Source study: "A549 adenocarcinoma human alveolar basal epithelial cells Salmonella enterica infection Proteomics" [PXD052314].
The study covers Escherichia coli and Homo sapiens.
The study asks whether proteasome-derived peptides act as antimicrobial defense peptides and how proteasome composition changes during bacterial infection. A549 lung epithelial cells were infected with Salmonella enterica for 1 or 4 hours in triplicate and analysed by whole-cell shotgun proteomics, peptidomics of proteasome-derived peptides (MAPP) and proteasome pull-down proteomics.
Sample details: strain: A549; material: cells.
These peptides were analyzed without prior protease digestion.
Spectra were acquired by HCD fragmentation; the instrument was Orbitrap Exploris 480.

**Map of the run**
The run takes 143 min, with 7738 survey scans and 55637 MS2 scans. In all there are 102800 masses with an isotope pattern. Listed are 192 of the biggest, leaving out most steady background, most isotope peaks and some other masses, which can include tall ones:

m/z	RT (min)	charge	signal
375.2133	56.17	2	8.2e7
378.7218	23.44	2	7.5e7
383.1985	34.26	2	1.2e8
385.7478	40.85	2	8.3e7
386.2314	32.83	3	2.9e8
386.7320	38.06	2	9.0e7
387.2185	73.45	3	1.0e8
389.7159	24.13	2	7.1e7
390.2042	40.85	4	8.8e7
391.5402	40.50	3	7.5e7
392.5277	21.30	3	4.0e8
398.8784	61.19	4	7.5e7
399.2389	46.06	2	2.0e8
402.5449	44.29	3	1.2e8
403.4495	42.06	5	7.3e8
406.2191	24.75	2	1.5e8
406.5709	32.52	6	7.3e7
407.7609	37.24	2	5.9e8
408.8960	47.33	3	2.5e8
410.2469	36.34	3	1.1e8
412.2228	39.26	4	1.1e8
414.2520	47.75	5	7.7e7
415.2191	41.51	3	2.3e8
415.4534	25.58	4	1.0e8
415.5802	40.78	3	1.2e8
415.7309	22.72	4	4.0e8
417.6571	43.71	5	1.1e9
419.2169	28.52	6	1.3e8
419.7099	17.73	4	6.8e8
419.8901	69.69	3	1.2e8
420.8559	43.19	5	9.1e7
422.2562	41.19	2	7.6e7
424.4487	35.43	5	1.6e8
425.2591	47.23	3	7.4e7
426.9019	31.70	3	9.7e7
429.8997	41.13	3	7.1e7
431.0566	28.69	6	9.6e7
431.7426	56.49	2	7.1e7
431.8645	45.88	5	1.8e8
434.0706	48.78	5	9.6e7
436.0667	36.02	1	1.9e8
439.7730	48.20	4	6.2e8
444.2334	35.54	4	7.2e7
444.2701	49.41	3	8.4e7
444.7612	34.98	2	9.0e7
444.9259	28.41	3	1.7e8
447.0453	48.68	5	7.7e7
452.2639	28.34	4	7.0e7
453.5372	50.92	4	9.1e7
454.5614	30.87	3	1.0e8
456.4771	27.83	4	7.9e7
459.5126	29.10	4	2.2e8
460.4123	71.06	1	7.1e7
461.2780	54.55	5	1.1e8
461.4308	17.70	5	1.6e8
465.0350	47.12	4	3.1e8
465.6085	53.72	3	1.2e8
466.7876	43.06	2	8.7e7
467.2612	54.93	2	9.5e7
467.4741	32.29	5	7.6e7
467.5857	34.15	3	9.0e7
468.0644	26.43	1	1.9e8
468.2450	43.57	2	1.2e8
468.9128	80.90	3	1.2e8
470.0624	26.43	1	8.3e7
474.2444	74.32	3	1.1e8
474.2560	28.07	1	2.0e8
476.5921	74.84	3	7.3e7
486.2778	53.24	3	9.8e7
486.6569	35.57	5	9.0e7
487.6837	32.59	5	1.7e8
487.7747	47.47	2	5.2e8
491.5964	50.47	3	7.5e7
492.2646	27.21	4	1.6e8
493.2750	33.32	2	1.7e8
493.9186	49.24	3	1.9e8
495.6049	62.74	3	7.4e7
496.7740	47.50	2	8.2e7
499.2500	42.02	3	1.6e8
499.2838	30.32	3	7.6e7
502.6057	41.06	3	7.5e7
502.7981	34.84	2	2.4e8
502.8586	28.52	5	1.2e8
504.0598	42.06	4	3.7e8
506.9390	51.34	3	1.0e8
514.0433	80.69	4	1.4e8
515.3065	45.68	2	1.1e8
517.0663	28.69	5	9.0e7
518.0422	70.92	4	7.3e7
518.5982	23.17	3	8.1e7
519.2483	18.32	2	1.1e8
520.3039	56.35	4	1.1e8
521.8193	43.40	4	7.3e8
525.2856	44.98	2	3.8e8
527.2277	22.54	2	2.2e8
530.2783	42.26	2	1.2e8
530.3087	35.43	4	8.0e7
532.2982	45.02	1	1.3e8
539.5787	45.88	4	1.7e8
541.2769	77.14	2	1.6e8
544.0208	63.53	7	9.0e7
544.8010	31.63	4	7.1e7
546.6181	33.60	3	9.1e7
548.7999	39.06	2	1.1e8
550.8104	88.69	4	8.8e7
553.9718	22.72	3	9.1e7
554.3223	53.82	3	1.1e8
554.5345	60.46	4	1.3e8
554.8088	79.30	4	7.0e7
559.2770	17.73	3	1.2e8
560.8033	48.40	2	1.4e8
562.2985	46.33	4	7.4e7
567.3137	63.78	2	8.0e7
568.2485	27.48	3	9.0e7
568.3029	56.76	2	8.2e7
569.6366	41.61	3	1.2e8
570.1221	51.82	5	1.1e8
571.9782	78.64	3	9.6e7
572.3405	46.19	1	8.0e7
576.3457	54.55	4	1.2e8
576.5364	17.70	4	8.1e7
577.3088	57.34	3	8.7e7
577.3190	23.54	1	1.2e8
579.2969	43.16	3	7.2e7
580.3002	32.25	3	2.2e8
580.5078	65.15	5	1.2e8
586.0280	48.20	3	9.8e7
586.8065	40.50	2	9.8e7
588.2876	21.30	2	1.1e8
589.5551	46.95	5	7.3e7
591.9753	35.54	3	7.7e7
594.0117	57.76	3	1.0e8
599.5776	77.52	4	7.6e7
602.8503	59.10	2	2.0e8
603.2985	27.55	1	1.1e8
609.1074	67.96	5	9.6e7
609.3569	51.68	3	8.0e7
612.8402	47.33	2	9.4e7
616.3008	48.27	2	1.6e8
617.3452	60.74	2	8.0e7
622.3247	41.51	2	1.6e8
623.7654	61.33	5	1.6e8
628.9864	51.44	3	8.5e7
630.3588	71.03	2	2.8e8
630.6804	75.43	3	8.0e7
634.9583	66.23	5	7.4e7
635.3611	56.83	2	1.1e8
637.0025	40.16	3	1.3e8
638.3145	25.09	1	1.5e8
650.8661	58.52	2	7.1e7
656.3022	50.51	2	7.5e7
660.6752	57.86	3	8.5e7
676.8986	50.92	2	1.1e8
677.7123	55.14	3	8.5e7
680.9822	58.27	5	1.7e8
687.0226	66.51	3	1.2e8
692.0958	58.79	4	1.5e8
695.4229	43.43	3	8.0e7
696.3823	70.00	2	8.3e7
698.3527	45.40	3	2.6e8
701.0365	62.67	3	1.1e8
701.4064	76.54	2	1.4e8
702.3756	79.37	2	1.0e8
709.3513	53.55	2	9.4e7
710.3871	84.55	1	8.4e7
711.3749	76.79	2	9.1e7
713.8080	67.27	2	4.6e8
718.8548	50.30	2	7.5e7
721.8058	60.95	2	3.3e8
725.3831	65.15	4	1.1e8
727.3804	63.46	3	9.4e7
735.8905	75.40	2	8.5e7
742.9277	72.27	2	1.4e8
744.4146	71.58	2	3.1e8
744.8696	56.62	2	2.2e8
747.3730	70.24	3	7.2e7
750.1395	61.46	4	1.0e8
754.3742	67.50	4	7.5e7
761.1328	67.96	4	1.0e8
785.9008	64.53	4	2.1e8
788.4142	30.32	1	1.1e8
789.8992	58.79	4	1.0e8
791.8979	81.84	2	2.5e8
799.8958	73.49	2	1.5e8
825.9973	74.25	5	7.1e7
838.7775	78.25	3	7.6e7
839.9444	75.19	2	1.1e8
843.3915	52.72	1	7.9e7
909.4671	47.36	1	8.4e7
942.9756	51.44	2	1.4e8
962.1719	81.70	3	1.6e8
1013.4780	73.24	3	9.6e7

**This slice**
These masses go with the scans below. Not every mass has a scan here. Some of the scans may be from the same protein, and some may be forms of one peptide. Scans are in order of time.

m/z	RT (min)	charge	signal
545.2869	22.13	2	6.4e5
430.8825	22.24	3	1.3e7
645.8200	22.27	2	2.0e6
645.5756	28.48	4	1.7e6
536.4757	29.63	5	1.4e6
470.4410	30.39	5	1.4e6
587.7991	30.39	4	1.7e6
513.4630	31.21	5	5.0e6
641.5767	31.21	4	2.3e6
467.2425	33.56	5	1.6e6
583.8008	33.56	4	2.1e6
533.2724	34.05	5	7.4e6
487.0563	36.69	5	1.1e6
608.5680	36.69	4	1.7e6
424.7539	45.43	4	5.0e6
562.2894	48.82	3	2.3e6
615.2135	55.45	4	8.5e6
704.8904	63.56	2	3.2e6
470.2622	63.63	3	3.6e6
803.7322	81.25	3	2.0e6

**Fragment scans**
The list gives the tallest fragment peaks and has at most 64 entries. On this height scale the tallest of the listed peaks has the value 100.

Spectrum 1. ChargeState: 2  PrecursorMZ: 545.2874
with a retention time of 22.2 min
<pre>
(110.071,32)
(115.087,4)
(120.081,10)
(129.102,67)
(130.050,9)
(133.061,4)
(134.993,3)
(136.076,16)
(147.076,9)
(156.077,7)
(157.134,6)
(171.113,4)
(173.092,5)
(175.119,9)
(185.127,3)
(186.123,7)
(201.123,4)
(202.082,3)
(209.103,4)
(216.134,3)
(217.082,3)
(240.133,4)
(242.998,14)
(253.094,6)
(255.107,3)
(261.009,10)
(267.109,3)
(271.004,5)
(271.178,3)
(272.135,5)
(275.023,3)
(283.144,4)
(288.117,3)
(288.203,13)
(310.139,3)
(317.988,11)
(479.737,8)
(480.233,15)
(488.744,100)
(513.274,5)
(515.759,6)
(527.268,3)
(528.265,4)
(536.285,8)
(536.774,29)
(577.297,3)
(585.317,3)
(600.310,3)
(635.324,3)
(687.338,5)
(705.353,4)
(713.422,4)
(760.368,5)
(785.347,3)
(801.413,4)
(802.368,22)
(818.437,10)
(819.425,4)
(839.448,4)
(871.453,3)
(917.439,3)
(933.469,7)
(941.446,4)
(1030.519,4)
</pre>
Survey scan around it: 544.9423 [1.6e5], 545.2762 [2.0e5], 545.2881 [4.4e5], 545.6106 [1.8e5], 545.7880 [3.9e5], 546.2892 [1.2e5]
Suggested sequence: RDLQSSDRL
Conf.: almost certain, 99%
From: Glucose-6-phosphate 1-dehydrogenase (G6PD, P11413)
Peak assignments:
* 288.203 = y2
* 577.297 = y5
* 705.353 = y6
* 818.437 = y7
* 933.469 = y8
* 272.135 = b2
* 513.274 = b4
* 600.310 = b5
* 687.338 = b6
* 802.368 = b7
* 479.737 = b8^2
* 271.178 = y2-17
* 801.413 = y7-17
* 255.107 = b2-17
* 785.347 = b7-17
* 941.446 = b8-17
* 536.285 = p-18^2
* 536.774 = p-17^2

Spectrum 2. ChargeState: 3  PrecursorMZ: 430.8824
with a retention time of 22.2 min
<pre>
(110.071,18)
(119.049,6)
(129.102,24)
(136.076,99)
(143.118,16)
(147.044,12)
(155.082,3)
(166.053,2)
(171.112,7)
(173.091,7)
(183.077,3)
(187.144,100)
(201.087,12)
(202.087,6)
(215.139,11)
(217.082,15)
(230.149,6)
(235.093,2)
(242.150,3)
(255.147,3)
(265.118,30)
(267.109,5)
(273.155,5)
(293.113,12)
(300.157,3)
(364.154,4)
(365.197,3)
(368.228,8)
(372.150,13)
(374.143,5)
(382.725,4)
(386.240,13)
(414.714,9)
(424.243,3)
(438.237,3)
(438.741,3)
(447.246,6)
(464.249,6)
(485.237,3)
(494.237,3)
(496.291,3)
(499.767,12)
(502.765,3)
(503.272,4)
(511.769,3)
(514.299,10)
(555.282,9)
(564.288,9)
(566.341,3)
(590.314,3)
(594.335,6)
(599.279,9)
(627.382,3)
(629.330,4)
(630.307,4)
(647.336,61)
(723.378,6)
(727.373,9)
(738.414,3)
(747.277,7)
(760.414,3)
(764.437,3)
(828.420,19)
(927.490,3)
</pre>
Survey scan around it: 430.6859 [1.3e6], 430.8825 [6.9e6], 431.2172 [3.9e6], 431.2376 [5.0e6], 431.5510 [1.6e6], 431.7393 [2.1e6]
Suggested sequence: YEAVTKNIHES
Conf.: almost certain, 99%
From: Glucose-6-phosphate 1-dehydrogenase (G6PD, P11413)
Peak assignments:
* 235.093 = y2
* 372.150 = y3
* 485.237 = y4
* 599.279 = y5
* 727.373 = y6
* 828.420 = y7
* 414.714 = y7^2
* 927.490 = y8
* 464.249 = y8^2
* 499.767 = y9^2
* 564.288 = y10^2
* 293.113 = b2
* 364.154 = b3
* 217.082 = y2-18
* 555.282 = y10-18^2
* 265.118 = a2
* 143.118 = internal AV-28
* 171.112 = internal AV
* 173.091 = internal EA-28
* 183.077 = internal EA-18
* 201.087 = internal EA
* 230.149 = internal TK
* 267.109 = internal HE
* 300.157 = internal EAV
* 494.237 = internal NIHE
* 110.071 = imm. H
* 136.076 = imm. Y

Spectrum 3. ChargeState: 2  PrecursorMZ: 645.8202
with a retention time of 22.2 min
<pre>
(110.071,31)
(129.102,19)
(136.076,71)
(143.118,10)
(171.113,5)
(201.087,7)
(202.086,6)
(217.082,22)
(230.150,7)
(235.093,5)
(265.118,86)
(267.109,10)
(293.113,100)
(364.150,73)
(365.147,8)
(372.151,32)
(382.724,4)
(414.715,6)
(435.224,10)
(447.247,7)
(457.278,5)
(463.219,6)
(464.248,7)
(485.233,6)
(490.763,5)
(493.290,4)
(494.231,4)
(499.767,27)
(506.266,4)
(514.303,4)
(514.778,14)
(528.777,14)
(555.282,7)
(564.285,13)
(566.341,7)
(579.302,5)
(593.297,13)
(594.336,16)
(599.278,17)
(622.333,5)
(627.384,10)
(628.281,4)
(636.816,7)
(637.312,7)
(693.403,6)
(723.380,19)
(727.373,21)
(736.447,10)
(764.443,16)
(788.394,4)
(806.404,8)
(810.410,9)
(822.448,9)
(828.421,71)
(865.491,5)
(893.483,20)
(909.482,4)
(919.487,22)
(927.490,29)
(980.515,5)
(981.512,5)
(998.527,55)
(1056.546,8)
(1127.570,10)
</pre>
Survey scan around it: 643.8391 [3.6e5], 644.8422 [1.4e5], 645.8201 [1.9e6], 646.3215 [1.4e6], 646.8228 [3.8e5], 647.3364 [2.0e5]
The same neutral mass as scan 2, at another charge and at about the same time. Recurring here: scan 2's y5, y6, y7, y7^2, y8, y8^2, y9^2 and y10^2.
Suggested sequence: YEAVTKNIHES
Conf.: almost certain, 99%
From: Glucose-6-phosphate 1-dehydrogenase (G6PD, P11413)
Peak assignments:
* 235.093 = y2
* 372.151 = y3
* 485.233 = y4
* 599.278 = y5
* 727.373 = y6
* 828.421 = y7
* 414.715 = y7^2
* 927.490 = y8
* 464.248 = y8^2
* 998.527 = y9
* 499.767 = y9^2
* 1127.570 = y10
* 564.285 = y10^2
* 293.113 = b2
* 364.150 = b3
* 463.219 = b4
* 806.404 = b7
* 919.487 = b8
* 1056.546 = b9
* 528.777 = b9^2
* 593.297 = b10^2
* 217.082 = y2-18
* 810.410 = y7-18
* 909.482 = y8-18
* 980.515 = y9-18
* 490.763 = y9-18^2
* 555.282 = y10-18^2
* 788.394 = b7-18
* 265.118 = a2
* 435.224 = a4
* 636.816 = p-18^2
* 637.312 = p-17^2
* 143.118 = internal AV-28
* 171.113 = internal AV
* 201.087 = internal EA
* 230.150 = internal TK
* 267.109 = internal HE
* 457.278 = internal TKNI
* 493.290 = internal KNIH
* 110.071 = imm. H
* 136.076 = imm. Y
* 981.512 = y9-18 iso1

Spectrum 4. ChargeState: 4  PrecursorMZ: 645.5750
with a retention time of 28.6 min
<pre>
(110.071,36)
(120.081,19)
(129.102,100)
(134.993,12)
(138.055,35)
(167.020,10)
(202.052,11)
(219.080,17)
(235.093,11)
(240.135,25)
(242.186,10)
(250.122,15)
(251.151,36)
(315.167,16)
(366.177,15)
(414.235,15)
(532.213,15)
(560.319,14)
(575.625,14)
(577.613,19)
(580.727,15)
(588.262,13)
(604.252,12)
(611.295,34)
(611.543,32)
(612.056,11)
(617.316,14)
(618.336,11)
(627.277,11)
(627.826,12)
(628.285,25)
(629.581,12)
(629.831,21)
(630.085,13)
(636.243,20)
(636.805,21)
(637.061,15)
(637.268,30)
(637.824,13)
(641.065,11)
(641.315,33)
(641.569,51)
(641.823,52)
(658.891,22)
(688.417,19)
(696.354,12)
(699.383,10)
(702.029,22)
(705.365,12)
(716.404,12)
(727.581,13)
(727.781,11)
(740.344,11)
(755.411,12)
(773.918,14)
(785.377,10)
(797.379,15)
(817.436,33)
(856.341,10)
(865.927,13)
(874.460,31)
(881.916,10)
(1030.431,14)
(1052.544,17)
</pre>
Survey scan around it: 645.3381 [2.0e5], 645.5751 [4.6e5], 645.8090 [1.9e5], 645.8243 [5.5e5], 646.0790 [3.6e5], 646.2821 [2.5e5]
Suggested sequence: AM[+15.9949]EKPASTNSDDVRDEKVKVLKC
Conf.: highly likely, 90%
From: Glucose-6-phosphate 1-dehydrogenase (G6PD, P11413)
Peak assignments:
* 250.122 = y2
* 658.891 = y11^2
* 716.404 = y12^2
* 773.918 = y13^2
* 817.436 = y14^2
* 874.460 = y15^2
* 1052.544 = y19^2
* 702.029 = y19^3
* 219.080 = b2
* 366.177 = b7^2
* 588.262 = b16^3
* 627.277 = b6-17
* 629.581 = p-64^4
* 641.065 = p-18^4
* 641.315 = p-17^4
* 629.831 = p-64^4 iso1
* 630.085 = p-64^4 iso2
* 641.569 = p-17^4 iso1
* 641.823 = p-17^4 iso2

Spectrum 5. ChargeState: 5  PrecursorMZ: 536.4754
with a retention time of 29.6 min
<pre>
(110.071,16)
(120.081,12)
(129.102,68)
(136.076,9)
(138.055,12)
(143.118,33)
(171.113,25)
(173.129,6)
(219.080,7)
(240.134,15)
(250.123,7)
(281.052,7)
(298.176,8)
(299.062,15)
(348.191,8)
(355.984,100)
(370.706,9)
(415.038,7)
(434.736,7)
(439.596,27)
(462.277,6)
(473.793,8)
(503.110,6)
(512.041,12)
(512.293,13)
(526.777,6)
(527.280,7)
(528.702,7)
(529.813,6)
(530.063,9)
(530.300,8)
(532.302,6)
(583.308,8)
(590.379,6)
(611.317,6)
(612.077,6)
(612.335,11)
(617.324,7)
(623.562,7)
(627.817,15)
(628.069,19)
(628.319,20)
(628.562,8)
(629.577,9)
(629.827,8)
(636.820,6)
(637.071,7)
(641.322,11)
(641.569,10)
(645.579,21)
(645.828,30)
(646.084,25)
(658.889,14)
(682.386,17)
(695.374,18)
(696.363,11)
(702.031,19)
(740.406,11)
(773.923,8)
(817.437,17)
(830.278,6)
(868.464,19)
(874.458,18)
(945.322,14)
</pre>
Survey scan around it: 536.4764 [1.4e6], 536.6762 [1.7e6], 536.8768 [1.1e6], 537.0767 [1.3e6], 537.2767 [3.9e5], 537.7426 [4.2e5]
Compared with scan 4, this peptide measures about 99.07 Da heavier. Recurring here: that scan's y2, y11^2, y13^2, y14^2, y15^2 and y19^3.
Suggested sequence: VAM[+15.9949]EKPASTNSDDVRDEKVKVLKC
Conf.: highly likely, 90%
From: Glucose-6-phosphate 1-dehydrogenase (G6PD, P11413)
Peak assignments:
* 250.123 = y2
* 462.277 = y4
* 473.793 = y8^2
* 658.889 = y11^2
* 439.596 = y11^3
* 773.923 = y13^2
* 817.437 = y14^2
* 874.458 = y15^2
* 583.308 = y15^3
* 702.031 = y19^3
* 171.113 = b2
* 143.118 = a2

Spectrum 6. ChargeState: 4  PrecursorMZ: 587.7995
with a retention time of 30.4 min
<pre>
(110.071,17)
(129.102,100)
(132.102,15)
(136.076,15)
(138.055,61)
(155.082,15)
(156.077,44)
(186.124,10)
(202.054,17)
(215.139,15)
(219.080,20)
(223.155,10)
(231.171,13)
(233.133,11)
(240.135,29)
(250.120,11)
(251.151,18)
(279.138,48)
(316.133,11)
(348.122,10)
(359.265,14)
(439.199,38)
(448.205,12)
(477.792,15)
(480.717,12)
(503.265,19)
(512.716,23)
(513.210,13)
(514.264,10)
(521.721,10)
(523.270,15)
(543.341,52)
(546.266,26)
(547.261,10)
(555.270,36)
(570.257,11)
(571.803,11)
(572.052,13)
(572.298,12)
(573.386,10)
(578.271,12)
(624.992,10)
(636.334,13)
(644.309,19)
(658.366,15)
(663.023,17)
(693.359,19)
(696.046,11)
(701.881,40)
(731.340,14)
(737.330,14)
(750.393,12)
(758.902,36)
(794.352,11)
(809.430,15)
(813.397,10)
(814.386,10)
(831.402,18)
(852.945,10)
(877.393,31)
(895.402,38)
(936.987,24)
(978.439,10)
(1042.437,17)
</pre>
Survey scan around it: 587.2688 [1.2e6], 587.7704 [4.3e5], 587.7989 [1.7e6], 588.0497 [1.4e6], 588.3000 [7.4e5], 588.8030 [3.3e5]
Against scan 4, this peptide measures about 231.10 Da lighter. Shared peaks include that scan's b2. Shifted by that mass, divided by the ion's charge: scan 4's y11^2 to 543.341 (y9^2 here), y13^2 to 658.366 (y11^2 here), y14^2 to 701.881 (y12^2 here), y15^2 to 758.902 (y13^2 here), y19^2 to 936.987 (y17^2 here).
Suggested sequence: AM[+15.9949]EKPASTNSDDVRDEKVKVL
Conf.: almost certain, 99%
From: Glucose-6-phosphate 1-dehydrogenase (G6PD, P11413)
Peak assignments:
* 132.102 = y1
* 231.171 = y2
* 359.265 = y3
* 543.341 = y9^2
* 658.366 = y11^2
* 701.881 = y12^2
* 758.902 = y13^2
* 809.430 = y14^2
* 852.945 = y15^2
* 936.987 = y17^2
* 624.992 = y17^3
* 219.080 = b2
* 348.122 = b3
* 644.309 = b6
* 731.340 = b7
* 693.359 = y12-17^2
* 750.393 = y13-17^2
* 155.082 = b2-64
* 814.386 = b8-18
* 571.803 = p-64^4
* 572.052 = p-64^4 iso1
* 572.298 = p-64^4 iso2

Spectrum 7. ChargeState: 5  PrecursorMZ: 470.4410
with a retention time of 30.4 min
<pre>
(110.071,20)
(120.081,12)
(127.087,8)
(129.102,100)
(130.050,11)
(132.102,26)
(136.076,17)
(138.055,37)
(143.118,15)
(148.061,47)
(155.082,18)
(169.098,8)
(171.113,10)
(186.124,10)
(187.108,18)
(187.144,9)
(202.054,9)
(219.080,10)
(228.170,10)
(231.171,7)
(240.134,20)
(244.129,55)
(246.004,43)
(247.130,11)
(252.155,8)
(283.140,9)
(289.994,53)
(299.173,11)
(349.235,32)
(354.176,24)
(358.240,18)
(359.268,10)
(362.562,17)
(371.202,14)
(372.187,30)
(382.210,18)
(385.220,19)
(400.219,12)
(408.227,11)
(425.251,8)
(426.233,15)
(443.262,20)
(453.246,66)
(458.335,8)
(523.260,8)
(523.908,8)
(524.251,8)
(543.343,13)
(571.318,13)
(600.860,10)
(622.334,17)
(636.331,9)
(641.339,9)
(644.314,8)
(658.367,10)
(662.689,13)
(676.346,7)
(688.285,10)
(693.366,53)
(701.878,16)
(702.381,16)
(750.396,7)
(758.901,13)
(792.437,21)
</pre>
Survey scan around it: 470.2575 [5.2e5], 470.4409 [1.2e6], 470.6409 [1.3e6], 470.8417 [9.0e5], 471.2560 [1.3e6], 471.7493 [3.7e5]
Same neutral mass as scan 6, at another charge and at about the same time. Shared peaks include that scan's b6, y1, y2, y3, y9^2, y11^2, y12^2 and y13^2.
Suggested sequence: AM[+15.9949]EKPASTNSDDVRDEKVKVL
Conf.: almost certain, 99%
From: Glucose-6-phosphate 1-dehydrogenase (G6PD, P11413)
Peak assignments:
* 132.102 = y1
* 231.171 = y2
* 359.268 = y3
* 458.335 = y4
* 358.240 = y6^2
* 543.343 = y9^2
* 362.562 = y9^3
* 658.367 = y11^2
* 701.878 = y12^2
* 758.901 = y13^2
* 219.080 = b2
* 644.314 = b6
* 349.235 = y6-18^2
* 693.366 = y12-17^2
* 750.396 = y13-17^2
* 155.082 = b2-64
* 371.202 = internal DVR
* 426.233 = internal EKPA
* 702.381 = y12^2 iso1

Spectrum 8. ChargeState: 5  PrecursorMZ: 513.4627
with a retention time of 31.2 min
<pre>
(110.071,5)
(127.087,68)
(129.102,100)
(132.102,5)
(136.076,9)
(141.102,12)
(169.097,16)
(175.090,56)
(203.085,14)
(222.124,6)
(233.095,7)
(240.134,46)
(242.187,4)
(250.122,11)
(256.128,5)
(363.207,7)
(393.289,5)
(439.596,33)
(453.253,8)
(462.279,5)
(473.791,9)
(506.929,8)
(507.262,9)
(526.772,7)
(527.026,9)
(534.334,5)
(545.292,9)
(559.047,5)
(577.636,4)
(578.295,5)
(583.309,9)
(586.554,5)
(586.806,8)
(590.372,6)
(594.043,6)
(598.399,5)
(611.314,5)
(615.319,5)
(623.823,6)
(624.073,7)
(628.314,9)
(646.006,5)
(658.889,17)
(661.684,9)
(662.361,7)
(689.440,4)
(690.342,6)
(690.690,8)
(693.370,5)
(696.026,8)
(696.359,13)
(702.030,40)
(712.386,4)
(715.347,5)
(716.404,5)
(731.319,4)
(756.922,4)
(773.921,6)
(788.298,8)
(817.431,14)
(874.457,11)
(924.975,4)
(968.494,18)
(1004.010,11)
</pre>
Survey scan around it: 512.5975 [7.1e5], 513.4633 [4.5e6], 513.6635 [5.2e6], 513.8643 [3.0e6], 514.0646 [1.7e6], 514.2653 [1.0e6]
Against scan 4, this peptide measures about 15.99 Da lighter. The peaks in common include that scan's y2, y11^2, y12^2, y13^2, y14^2, y15^2 and y19^3. Moved by the same mass: scan 4's b2 to 203.085.
Suggested sequence: AMEKPASTNSDDVRDEKVKVLKC
Conf.: almost certain, 99%
From: Glucose-6-phosphate 1-dehydrogenase (G6PD, P11413)
Peak assignments:
* 250.122 = y2
* 363.207 = y3
* 462.279 = y4
* 590.372 = y5
* 689.440 = y6
* 473.791 = y8^2
* 658.889 = y11^2
* 439.596 = y11^3
* 716.404 = y12^2
* 773.921 = y13^2
* 817.431 = y14^2
* 545.292 = y14^3
* 874.457 = y15^2
* 583.309 = y15^3
* 924.975 = y16^2
* 968.494 = y17^2
* 646.006 = y17^3
* 1004.010 = y18^2
* 702.030 = y19^3
* 203.085 = b2
* 628.314 = b6
* 715.347 = b7
* 233.095 = y2-17
* 175.090 = a2
* 141.102 = internal PA-28
* 169.097 = internal PA
* 242.187 = internal LK
* 256.128 = internal PAS

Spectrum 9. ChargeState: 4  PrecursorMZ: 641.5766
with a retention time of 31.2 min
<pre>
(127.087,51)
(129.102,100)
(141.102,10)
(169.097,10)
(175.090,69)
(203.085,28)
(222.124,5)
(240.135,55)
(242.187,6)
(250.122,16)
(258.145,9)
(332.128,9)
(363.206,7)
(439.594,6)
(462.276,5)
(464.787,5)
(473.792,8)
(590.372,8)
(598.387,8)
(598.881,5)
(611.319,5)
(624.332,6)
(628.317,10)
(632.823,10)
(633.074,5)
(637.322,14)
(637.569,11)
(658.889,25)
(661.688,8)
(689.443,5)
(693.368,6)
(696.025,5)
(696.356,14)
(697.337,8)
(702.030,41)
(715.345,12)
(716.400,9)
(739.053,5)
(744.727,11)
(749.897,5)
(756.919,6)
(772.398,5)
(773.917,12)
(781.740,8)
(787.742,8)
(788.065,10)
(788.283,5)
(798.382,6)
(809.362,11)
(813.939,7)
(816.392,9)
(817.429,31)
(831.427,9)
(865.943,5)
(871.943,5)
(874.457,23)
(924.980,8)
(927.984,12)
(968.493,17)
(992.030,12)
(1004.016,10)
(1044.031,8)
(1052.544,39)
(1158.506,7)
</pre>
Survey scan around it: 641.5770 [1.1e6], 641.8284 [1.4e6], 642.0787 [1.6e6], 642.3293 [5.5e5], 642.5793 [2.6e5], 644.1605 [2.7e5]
Same neutral mass as scan 8, in a different charge state and at about the same time. The peaks in common include scan 8's y12^2, y13^2, y14^2, y15^2, y16^2, y17^2, y18^2 and y19^3.
Suggested sequence: AMEKPASTNSDDVRDEKVKVLKC
Conf.: almost certain, 99%
From: Glucose-6-phosphate 1-dehydrogenase (G6PD, P11413)
Peak assignments:
* 250.122 = y2
* 363.206 = y3
* 462.276 = y4
* 590.372 = y5
* 689.443 = y6
* 473.792 = y8^2
* 658.889 = y11^2
* 439.594 = y11^3
* 716.400 = y12^2
* 773.917 = y13^2
* 817.429 = y14^2
* 874.457 = y15^2
* 924.980 = y16^2
* 968.493 = y17^2
* 1004.016 = y18^2
* 1052.544 = y19^2
* 702.030 = y19^3
* 744.727 = y20^3
* 787.742 = y21^3
* 831.427 = y22^3
* 203.085 = b2
* 332.128 = b3
* 628.317 = b6
* 715.345 = b7
* 816.392 = b8
* 809.362 = b15^2
* 464.787 = y8-18^2
* 865.943 = y15-17^2
* 1044.031 = y19-17^2
* 697.337 = b7-18
* 798.382 = b8-18
* 175.090 = a2
* 637.322 = p-17^4
* 141.102 = internal PA-28
* 169.097 = internal PA
* 240.135 = internal EK-18
* 242.187 = internal LK
* 258.145 = internal EK
* 637.569 = p-17^4 iso1

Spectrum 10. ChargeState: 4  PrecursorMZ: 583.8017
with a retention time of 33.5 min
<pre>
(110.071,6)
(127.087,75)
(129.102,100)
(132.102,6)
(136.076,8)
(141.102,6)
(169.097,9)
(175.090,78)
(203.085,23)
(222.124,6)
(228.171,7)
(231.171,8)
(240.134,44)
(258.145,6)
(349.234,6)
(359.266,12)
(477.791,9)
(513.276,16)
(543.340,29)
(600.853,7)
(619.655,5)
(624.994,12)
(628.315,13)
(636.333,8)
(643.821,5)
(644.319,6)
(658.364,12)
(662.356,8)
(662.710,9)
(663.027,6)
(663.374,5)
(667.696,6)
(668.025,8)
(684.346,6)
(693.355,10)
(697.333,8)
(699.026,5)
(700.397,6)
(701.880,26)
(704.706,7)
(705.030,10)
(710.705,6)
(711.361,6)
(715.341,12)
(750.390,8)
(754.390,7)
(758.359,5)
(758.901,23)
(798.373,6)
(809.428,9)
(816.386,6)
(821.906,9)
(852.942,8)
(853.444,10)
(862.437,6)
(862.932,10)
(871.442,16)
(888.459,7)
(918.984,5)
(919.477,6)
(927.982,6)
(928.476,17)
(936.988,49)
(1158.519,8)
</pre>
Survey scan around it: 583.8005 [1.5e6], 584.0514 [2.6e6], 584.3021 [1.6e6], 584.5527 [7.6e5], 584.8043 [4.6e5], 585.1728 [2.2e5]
Relative to scan 7, this peptide measures about 15.99 Da lighter. Shared peaks include that scan's y1, y2, y3, y9^2, y11^2, y12^2 and y13^2. Shifted by that mass: scan 7's b2 to 203.085, b6 to 628.315.
Suggested sequence: AMEKPASTNSDDVRDEKVKVL
Conf.: almost certain, 99%
From: Glucose-6-phosphate 1-dehydrogenase (G6PD, P11413)
Peak assignments:
* 132.102 = y1
* 231.171 = y2
* 359.266 = y3
* 543.340 = y9^2
* 600.853 = y10^2
* 658.364 = y11^2
* 701.880 = y12^2
* 758.901 = y13^2
* 809.428 = y14^2
* 852.942 = y15^2
* 888.459 = y16^2
* 936.988 = y17^2
* 624.994 = y17^3
* 667.696 = y18^3
* 710.705 = y19^3
* 754.390 = y20^3
* 203.085 = b2
* 628.315 = b6
* 715.341 = b7
* 816.386 = b8
* 349.234 = y6-18^2
* 750.390 = y13-17^2
* 927.982 = y17-18^2
* 928.476 = y17-17^2
* 697.333 = b7-18
* 798.373 = b8-18
* 175.090 = a2
* 141.102 = internal PA-28
* 169.097 = internal PA
* 228.171 = internal KV
* 240.134 = internal EK-18
* 258.145 = internal EK
* 668.025 = y18^3 iso1
* 853.444 = y15^2 iso1

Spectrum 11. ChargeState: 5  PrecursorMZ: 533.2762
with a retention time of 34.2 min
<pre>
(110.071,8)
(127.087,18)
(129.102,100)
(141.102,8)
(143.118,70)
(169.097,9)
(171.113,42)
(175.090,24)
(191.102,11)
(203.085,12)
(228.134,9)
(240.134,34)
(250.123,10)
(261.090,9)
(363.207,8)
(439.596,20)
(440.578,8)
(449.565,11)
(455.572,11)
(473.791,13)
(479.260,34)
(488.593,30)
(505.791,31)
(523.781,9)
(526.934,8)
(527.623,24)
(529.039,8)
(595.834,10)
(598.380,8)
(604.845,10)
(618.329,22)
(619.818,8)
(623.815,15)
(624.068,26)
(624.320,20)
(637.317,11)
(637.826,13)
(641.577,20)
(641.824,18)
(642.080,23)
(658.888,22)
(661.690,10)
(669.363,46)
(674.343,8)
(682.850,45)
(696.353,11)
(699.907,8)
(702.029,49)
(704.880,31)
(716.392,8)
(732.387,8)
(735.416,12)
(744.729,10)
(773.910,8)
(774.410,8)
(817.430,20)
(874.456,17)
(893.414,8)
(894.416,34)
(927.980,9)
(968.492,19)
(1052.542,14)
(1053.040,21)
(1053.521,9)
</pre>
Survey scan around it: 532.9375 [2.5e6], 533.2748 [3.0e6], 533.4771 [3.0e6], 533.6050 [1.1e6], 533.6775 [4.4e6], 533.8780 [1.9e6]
Against scan 5, the neutral mass is about 16.00 Da lighter. Shared peaks include that scan's y2, y8^2, y11^2, y11^3, y13^2, y14^2, y15^2 and y19^3.
Suggested sequence: VAMEKPASTNSDDVRDEKVKVLKC
Conf.: almost certain, 99%
From: Glucose-6-phosphate 1-dehydrogenase (G6PD, P11413)
Peak assignments:
* 250.123 = y2
* 363.207 = y3
* 473.791 = y8^2
* 658.888 = y11^2
* 439.596 = y11^3
* 716.392 = y12^2
* 773.910 = y13^2
* 817.430 = y14^2
* 874.456 = y15^2
* 968.492 = y17^2
* 1052.542 = y19^2
* 702.029 = y19^3
* 744.729 = y20^3
* 171.113 = b2
* 143.118 = a2
* 774.410 = y13^2 iso1
* 1053.040 = y19^2 iso1

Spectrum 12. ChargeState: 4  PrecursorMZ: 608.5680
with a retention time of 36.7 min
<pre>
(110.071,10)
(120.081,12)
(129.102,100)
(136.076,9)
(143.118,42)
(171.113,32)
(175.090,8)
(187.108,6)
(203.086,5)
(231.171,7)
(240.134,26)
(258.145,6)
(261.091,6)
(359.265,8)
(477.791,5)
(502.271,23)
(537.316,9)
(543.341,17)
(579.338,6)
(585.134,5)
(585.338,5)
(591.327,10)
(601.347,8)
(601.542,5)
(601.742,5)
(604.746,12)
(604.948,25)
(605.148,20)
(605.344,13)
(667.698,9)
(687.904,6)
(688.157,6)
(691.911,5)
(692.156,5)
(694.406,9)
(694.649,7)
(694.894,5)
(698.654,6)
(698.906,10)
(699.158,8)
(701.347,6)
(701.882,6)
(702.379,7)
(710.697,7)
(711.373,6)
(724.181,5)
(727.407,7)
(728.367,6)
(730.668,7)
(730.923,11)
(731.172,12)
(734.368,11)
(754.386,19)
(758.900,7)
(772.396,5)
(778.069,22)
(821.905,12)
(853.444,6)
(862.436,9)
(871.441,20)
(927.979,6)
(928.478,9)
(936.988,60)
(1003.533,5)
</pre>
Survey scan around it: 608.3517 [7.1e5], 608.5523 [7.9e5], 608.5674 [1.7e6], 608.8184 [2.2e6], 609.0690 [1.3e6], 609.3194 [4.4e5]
Relative to scan 10, the neutral mass is about 99.07 Da heavier. Recurring here: scan 10's y2, y3, y9^2, y12^2, y13^2, y17^2, y18^3 and y20^3.
Suggested sequence: VAMEKPASTNSDDVRDEKVKVL
Conf.: highly likely, 90%
From: Glucose-6-phosphate 1-dehydrogenase (G6PD, P11413)
Peak assignments:
* 231.171 = y2
* 359.265 = y3
* 543.341 = y9^2
* 701.882 = y12^2
* 758.900 = y13^2
* 936.988 = y17^2
* 667.698 = y18^3
* 754.386 = y20^3
* 778.069 = y21^3
* 171.113 = b2
* 734.368 = b20^3
* 927.979 = y17-18^2
* 928.478 = y17-17^2
* 143.118 = a2
* 702.379 = y12^2 iso1

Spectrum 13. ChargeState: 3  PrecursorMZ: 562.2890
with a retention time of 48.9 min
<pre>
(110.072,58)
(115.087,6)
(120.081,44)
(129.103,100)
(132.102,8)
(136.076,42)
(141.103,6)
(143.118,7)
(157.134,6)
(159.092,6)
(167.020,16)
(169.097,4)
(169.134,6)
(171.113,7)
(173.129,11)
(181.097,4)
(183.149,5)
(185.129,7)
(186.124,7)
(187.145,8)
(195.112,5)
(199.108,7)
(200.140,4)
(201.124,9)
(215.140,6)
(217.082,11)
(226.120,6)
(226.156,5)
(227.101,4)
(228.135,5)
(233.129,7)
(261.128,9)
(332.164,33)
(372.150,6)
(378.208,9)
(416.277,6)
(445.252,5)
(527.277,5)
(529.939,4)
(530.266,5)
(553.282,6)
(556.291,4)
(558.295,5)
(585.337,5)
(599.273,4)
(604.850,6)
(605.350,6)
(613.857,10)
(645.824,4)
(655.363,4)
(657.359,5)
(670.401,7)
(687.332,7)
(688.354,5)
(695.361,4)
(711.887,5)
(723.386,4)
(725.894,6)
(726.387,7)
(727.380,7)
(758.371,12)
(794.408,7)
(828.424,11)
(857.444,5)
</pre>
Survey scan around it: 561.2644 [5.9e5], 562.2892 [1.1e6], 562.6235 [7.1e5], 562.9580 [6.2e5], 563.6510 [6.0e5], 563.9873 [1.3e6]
Compared with scan 3, the neutral mass is about 394.22 Da heavier. Shared peaks include scan 3's y3, y5, y6 and y7. Shifted by that mass, divided by the ion's charge: that scan's b2 to 687.332 (b6 here), b3 to 758.371 (b7 here), b4 to 857.444 (b8 here), b9^2 to 725.894 (b13^2 here).
Suggested sequence: PPTVYEAVTKNIHES
Conf.: almost certain, 99%
From: Glucose-6-phosphate 1-dehydrogenase (G6PD, P11413)
Peak assignments:
* 372.150 = y3
* 599.273 = y5
* 727.380 = y6
* 828.424 = y7
* 645.824 = y11^2
* 695.361 = y12^2
* 794.408 = y14^2
* 529.939 = y14^3
* 195.112 = b2
* 558.295 = b5
* 687.332 = b6
* 758.371 = b7
* 857.444 = b8
* 657.359 = b12^2
* 725.894 = b13^2
* 217.082 = y2-18
* 556.291 = p-18^3
* 110.072 = imm. H
* 136.076 = imm. Y

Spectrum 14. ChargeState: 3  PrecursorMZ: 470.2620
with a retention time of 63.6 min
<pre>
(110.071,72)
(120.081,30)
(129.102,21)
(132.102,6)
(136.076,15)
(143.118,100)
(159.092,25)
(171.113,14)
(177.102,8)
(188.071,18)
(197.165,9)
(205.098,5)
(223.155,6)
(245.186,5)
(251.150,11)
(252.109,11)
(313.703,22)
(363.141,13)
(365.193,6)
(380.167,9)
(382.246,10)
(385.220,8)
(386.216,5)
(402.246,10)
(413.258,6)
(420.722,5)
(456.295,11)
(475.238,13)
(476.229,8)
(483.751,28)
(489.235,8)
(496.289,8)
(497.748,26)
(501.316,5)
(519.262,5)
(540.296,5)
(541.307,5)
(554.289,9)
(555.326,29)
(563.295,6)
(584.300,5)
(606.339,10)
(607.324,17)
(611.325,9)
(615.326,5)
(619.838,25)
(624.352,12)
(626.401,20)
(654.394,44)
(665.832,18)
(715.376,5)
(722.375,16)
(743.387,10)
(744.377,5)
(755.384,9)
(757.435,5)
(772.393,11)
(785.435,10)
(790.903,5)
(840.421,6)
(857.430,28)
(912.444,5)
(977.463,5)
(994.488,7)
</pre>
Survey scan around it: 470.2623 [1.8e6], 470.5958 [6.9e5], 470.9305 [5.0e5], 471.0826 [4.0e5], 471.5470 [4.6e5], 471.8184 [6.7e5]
Suggested sequence: GIIRDVMQNHLL
Conf.: almost certain, 99%
From: Glucose-6-phosphate 1-dehydrogenase (G6PD, P11413)
Peak assignments:
* 132.102 = y1
* 245.186 = y2
* 382.246 = y3
* 496.289 = y4
* 624.352 = y5
* 755.384 = y6
* 563.295 = y9^2
* 619.838 = y10^2
* 171.113 = b2
* 555.326 = b5
* 654.394 = b6
* 785.435 = b7
* 607.324 = y5-17
* 554.289 = y9-18^2
* 611.325 = y10-17^2
* 143.118 = a2
* 626.401 = a6
* 757.435 = a7
* 223.155 = internal HL-28
* 251.150 = internal HL
* 252.109 = internal NH
* 365.193 = internal NHL
* 380.167 = internal QNH
* 385.220 = internal IRD
* 110.071 = imm. H

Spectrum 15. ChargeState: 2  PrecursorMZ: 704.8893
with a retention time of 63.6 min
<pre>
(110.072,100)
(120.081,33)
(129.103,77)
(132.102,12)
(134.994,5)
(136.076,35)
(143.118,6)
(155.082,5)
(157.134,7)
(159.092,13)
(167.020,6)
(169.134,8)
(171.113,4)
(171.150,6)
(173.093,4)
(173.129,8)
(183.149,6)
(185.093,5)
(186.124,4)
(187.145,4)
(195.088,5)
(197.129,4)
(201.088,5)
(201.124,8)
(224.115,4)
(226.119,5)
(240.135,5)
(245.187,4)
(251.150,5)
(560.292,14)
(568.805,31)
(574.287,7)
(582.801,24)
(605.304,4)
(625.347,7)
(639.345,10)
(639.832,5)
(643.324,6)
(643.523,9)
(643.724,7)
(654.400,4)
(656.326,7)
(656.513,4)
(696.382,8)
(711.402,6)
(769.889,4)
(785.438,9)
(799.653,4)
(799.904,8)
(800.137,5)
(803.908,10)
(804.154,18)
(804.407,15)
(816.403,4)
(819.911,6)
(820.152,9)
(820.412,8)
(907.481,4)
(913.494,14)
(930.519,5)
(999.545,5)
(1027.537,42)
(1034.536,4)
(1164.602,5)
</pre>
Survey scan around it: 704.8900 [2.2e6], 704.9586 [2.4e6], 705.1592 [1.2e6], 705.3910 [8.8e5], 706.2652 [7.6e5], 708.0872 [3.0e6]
The same neutral mass as scan 14, in a different charge state and at about the same time. Recurring here: scan 14's b2, b6, b7, y1 and y2.
Suggested sequence: GIIRDVMQNHLL
Conf.: almost certain, 99%
From: Glucose-6-phosphate 1-dehydrogenase (G6PD, P11413)
Peak assignments:
* 132.102 = y1
* 245.187 = y2
* 171.113 = b2
* 654.400 = b6
* 785.438 = b7
* 913.494 = b8
* 1027.537 = b9
* 1164.602 = b10
* 582.801 = b10^2
* 639.345 = b11^2
* 574.287 = b10-17^2
* 143.118 = a2
* 999.545 = a9
* 696.382 = p-17^2
* 110.072 = imm. H

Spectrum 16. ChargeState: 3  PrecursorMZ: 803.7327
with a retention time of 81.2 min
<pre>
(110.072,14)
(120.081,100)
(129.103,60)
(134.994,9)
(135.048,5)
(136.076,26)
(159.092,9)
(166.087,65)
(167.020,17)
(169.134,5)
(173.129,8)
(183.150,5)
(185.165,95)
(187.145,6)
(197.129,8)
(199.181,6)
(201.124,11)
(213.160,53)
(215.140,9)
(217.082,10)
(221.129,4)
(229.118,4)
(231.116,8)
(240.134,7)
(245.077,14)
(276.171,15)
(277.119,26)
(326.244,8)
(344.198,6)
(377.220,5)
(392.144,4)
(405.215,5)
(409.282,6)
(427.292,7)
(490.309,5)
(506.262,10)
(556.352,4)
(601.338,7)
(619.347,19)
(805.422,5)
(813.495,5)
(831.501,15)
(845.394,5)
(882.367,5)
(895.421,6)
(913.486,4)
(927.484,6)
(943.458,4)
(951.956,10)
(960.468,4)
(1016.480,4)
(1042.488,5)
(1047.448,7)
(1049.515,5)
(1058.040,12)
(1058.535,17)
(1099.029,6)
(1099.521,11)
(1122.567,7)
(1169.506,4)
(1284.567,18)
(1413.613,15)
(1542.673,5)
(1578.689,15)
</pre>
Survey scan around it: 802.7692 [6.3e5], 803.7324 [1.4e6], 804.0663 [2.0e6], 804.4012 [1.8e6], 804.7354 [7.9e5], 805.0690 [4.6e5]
Suggested sequence: VILTFKEPFGTEGRGGYFDEF
Conf.: highly likely, 90%
From: Glucose-6-phosphate 1-dehydrogenase (G6PD, P11413)
Peak assignments:
* 166.087 = y1
* 1047.448 = y9
* 1578.689 = y14
* 213.160 = b2
* 326.244 = b3
* 427.292 = b4
* 831.501 = b7
* 1058.040 = b19^2
* 277.119 = y2-18
* 392.144 = y3-18
* 409.282 = b4-18
* 556.352 = b5-18
* 813.495 = b7-18
* 1049.515 = b19-17^2
* 185.165 = a2
* 187.145 = internal LT-28
* 197.129 = internal LT-18
* 215.140 = internal LT
* 217.082 = internal DE-28
* 245.077 = internal DE
* 276.171 = internal FK
* 377.220 = internal TFK
* 405.215 = internal FKE
* 506.262 = internal TFKE
* 120.081 = imm. F
* 136.076 = imm. Y
* 1058.535 = b19^2 iso1

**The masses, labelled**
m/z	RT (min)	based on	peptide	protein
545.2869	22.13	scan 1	RDLQSSDRL	G6PD
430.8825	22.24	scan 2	YEAVTKNIHES	G6PD
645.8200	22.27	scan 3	YEAVTKNIHES	G6PD
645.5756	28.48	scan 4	AM[+15.9949]EKPASTNSDDVRDEKVKVLKC	G6PD
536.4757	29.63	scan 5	VAM[+15.9949]EKPASTNSDDVRDEKVKVLKC	G6PD
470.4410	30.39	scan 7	AM[+15.9949]EKPASTNSDDVRDEKVKVL	G6PD
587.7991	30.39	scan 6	AM[+15.9949]EKPASTNSDDVRDEKVKVL	G6PD
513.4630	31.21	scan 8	AMEKPASTNSDDVRDEKVKVLKC	G6PD
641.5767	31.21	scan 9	AMEKPASTNSDDVRDEKVKVLKC	G6PD
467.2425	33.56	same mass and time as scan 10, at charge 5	AMEKPASTNSDDVRDEKVKVL	G6PD
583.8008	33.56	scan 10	AMEKPASTNSDDVRDEKVKVL	G6PD
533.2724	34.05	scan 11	VAMEKPASTNSDDVRDEKVKVLKC	G6PD
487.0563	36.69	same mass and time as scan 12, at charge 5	VAMEKPASTNSDDVRDEKVKVL	G6PD
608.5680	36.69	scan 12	VAMEKPASTNSDDVRDEKVKVL	G6PD
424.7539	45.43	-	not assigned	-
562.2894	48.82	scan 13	PPTVYEAVTKNIHES	G6PD
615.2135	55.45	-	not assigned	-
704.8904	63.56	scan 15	GIIRDVMQNHLL	G6PD
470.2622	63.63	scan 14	GIIRDVMQNHLL	G6PD
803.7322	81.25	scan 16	VILTFKEPFGTEGRGGYFDEF	G6PD

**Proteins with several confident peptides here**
- Scans 1, 2, 3, 4, 5, 6, 7, 8, 9, 10, 11, 12, 13, 14, 15 and 16: 9 peptides of Glucose-6-phosphate 1-dehydrogenase (G6PD, P11413). These scans cover residues 143-157, 175-183, 233-265 and 271-294 of its 515 residues.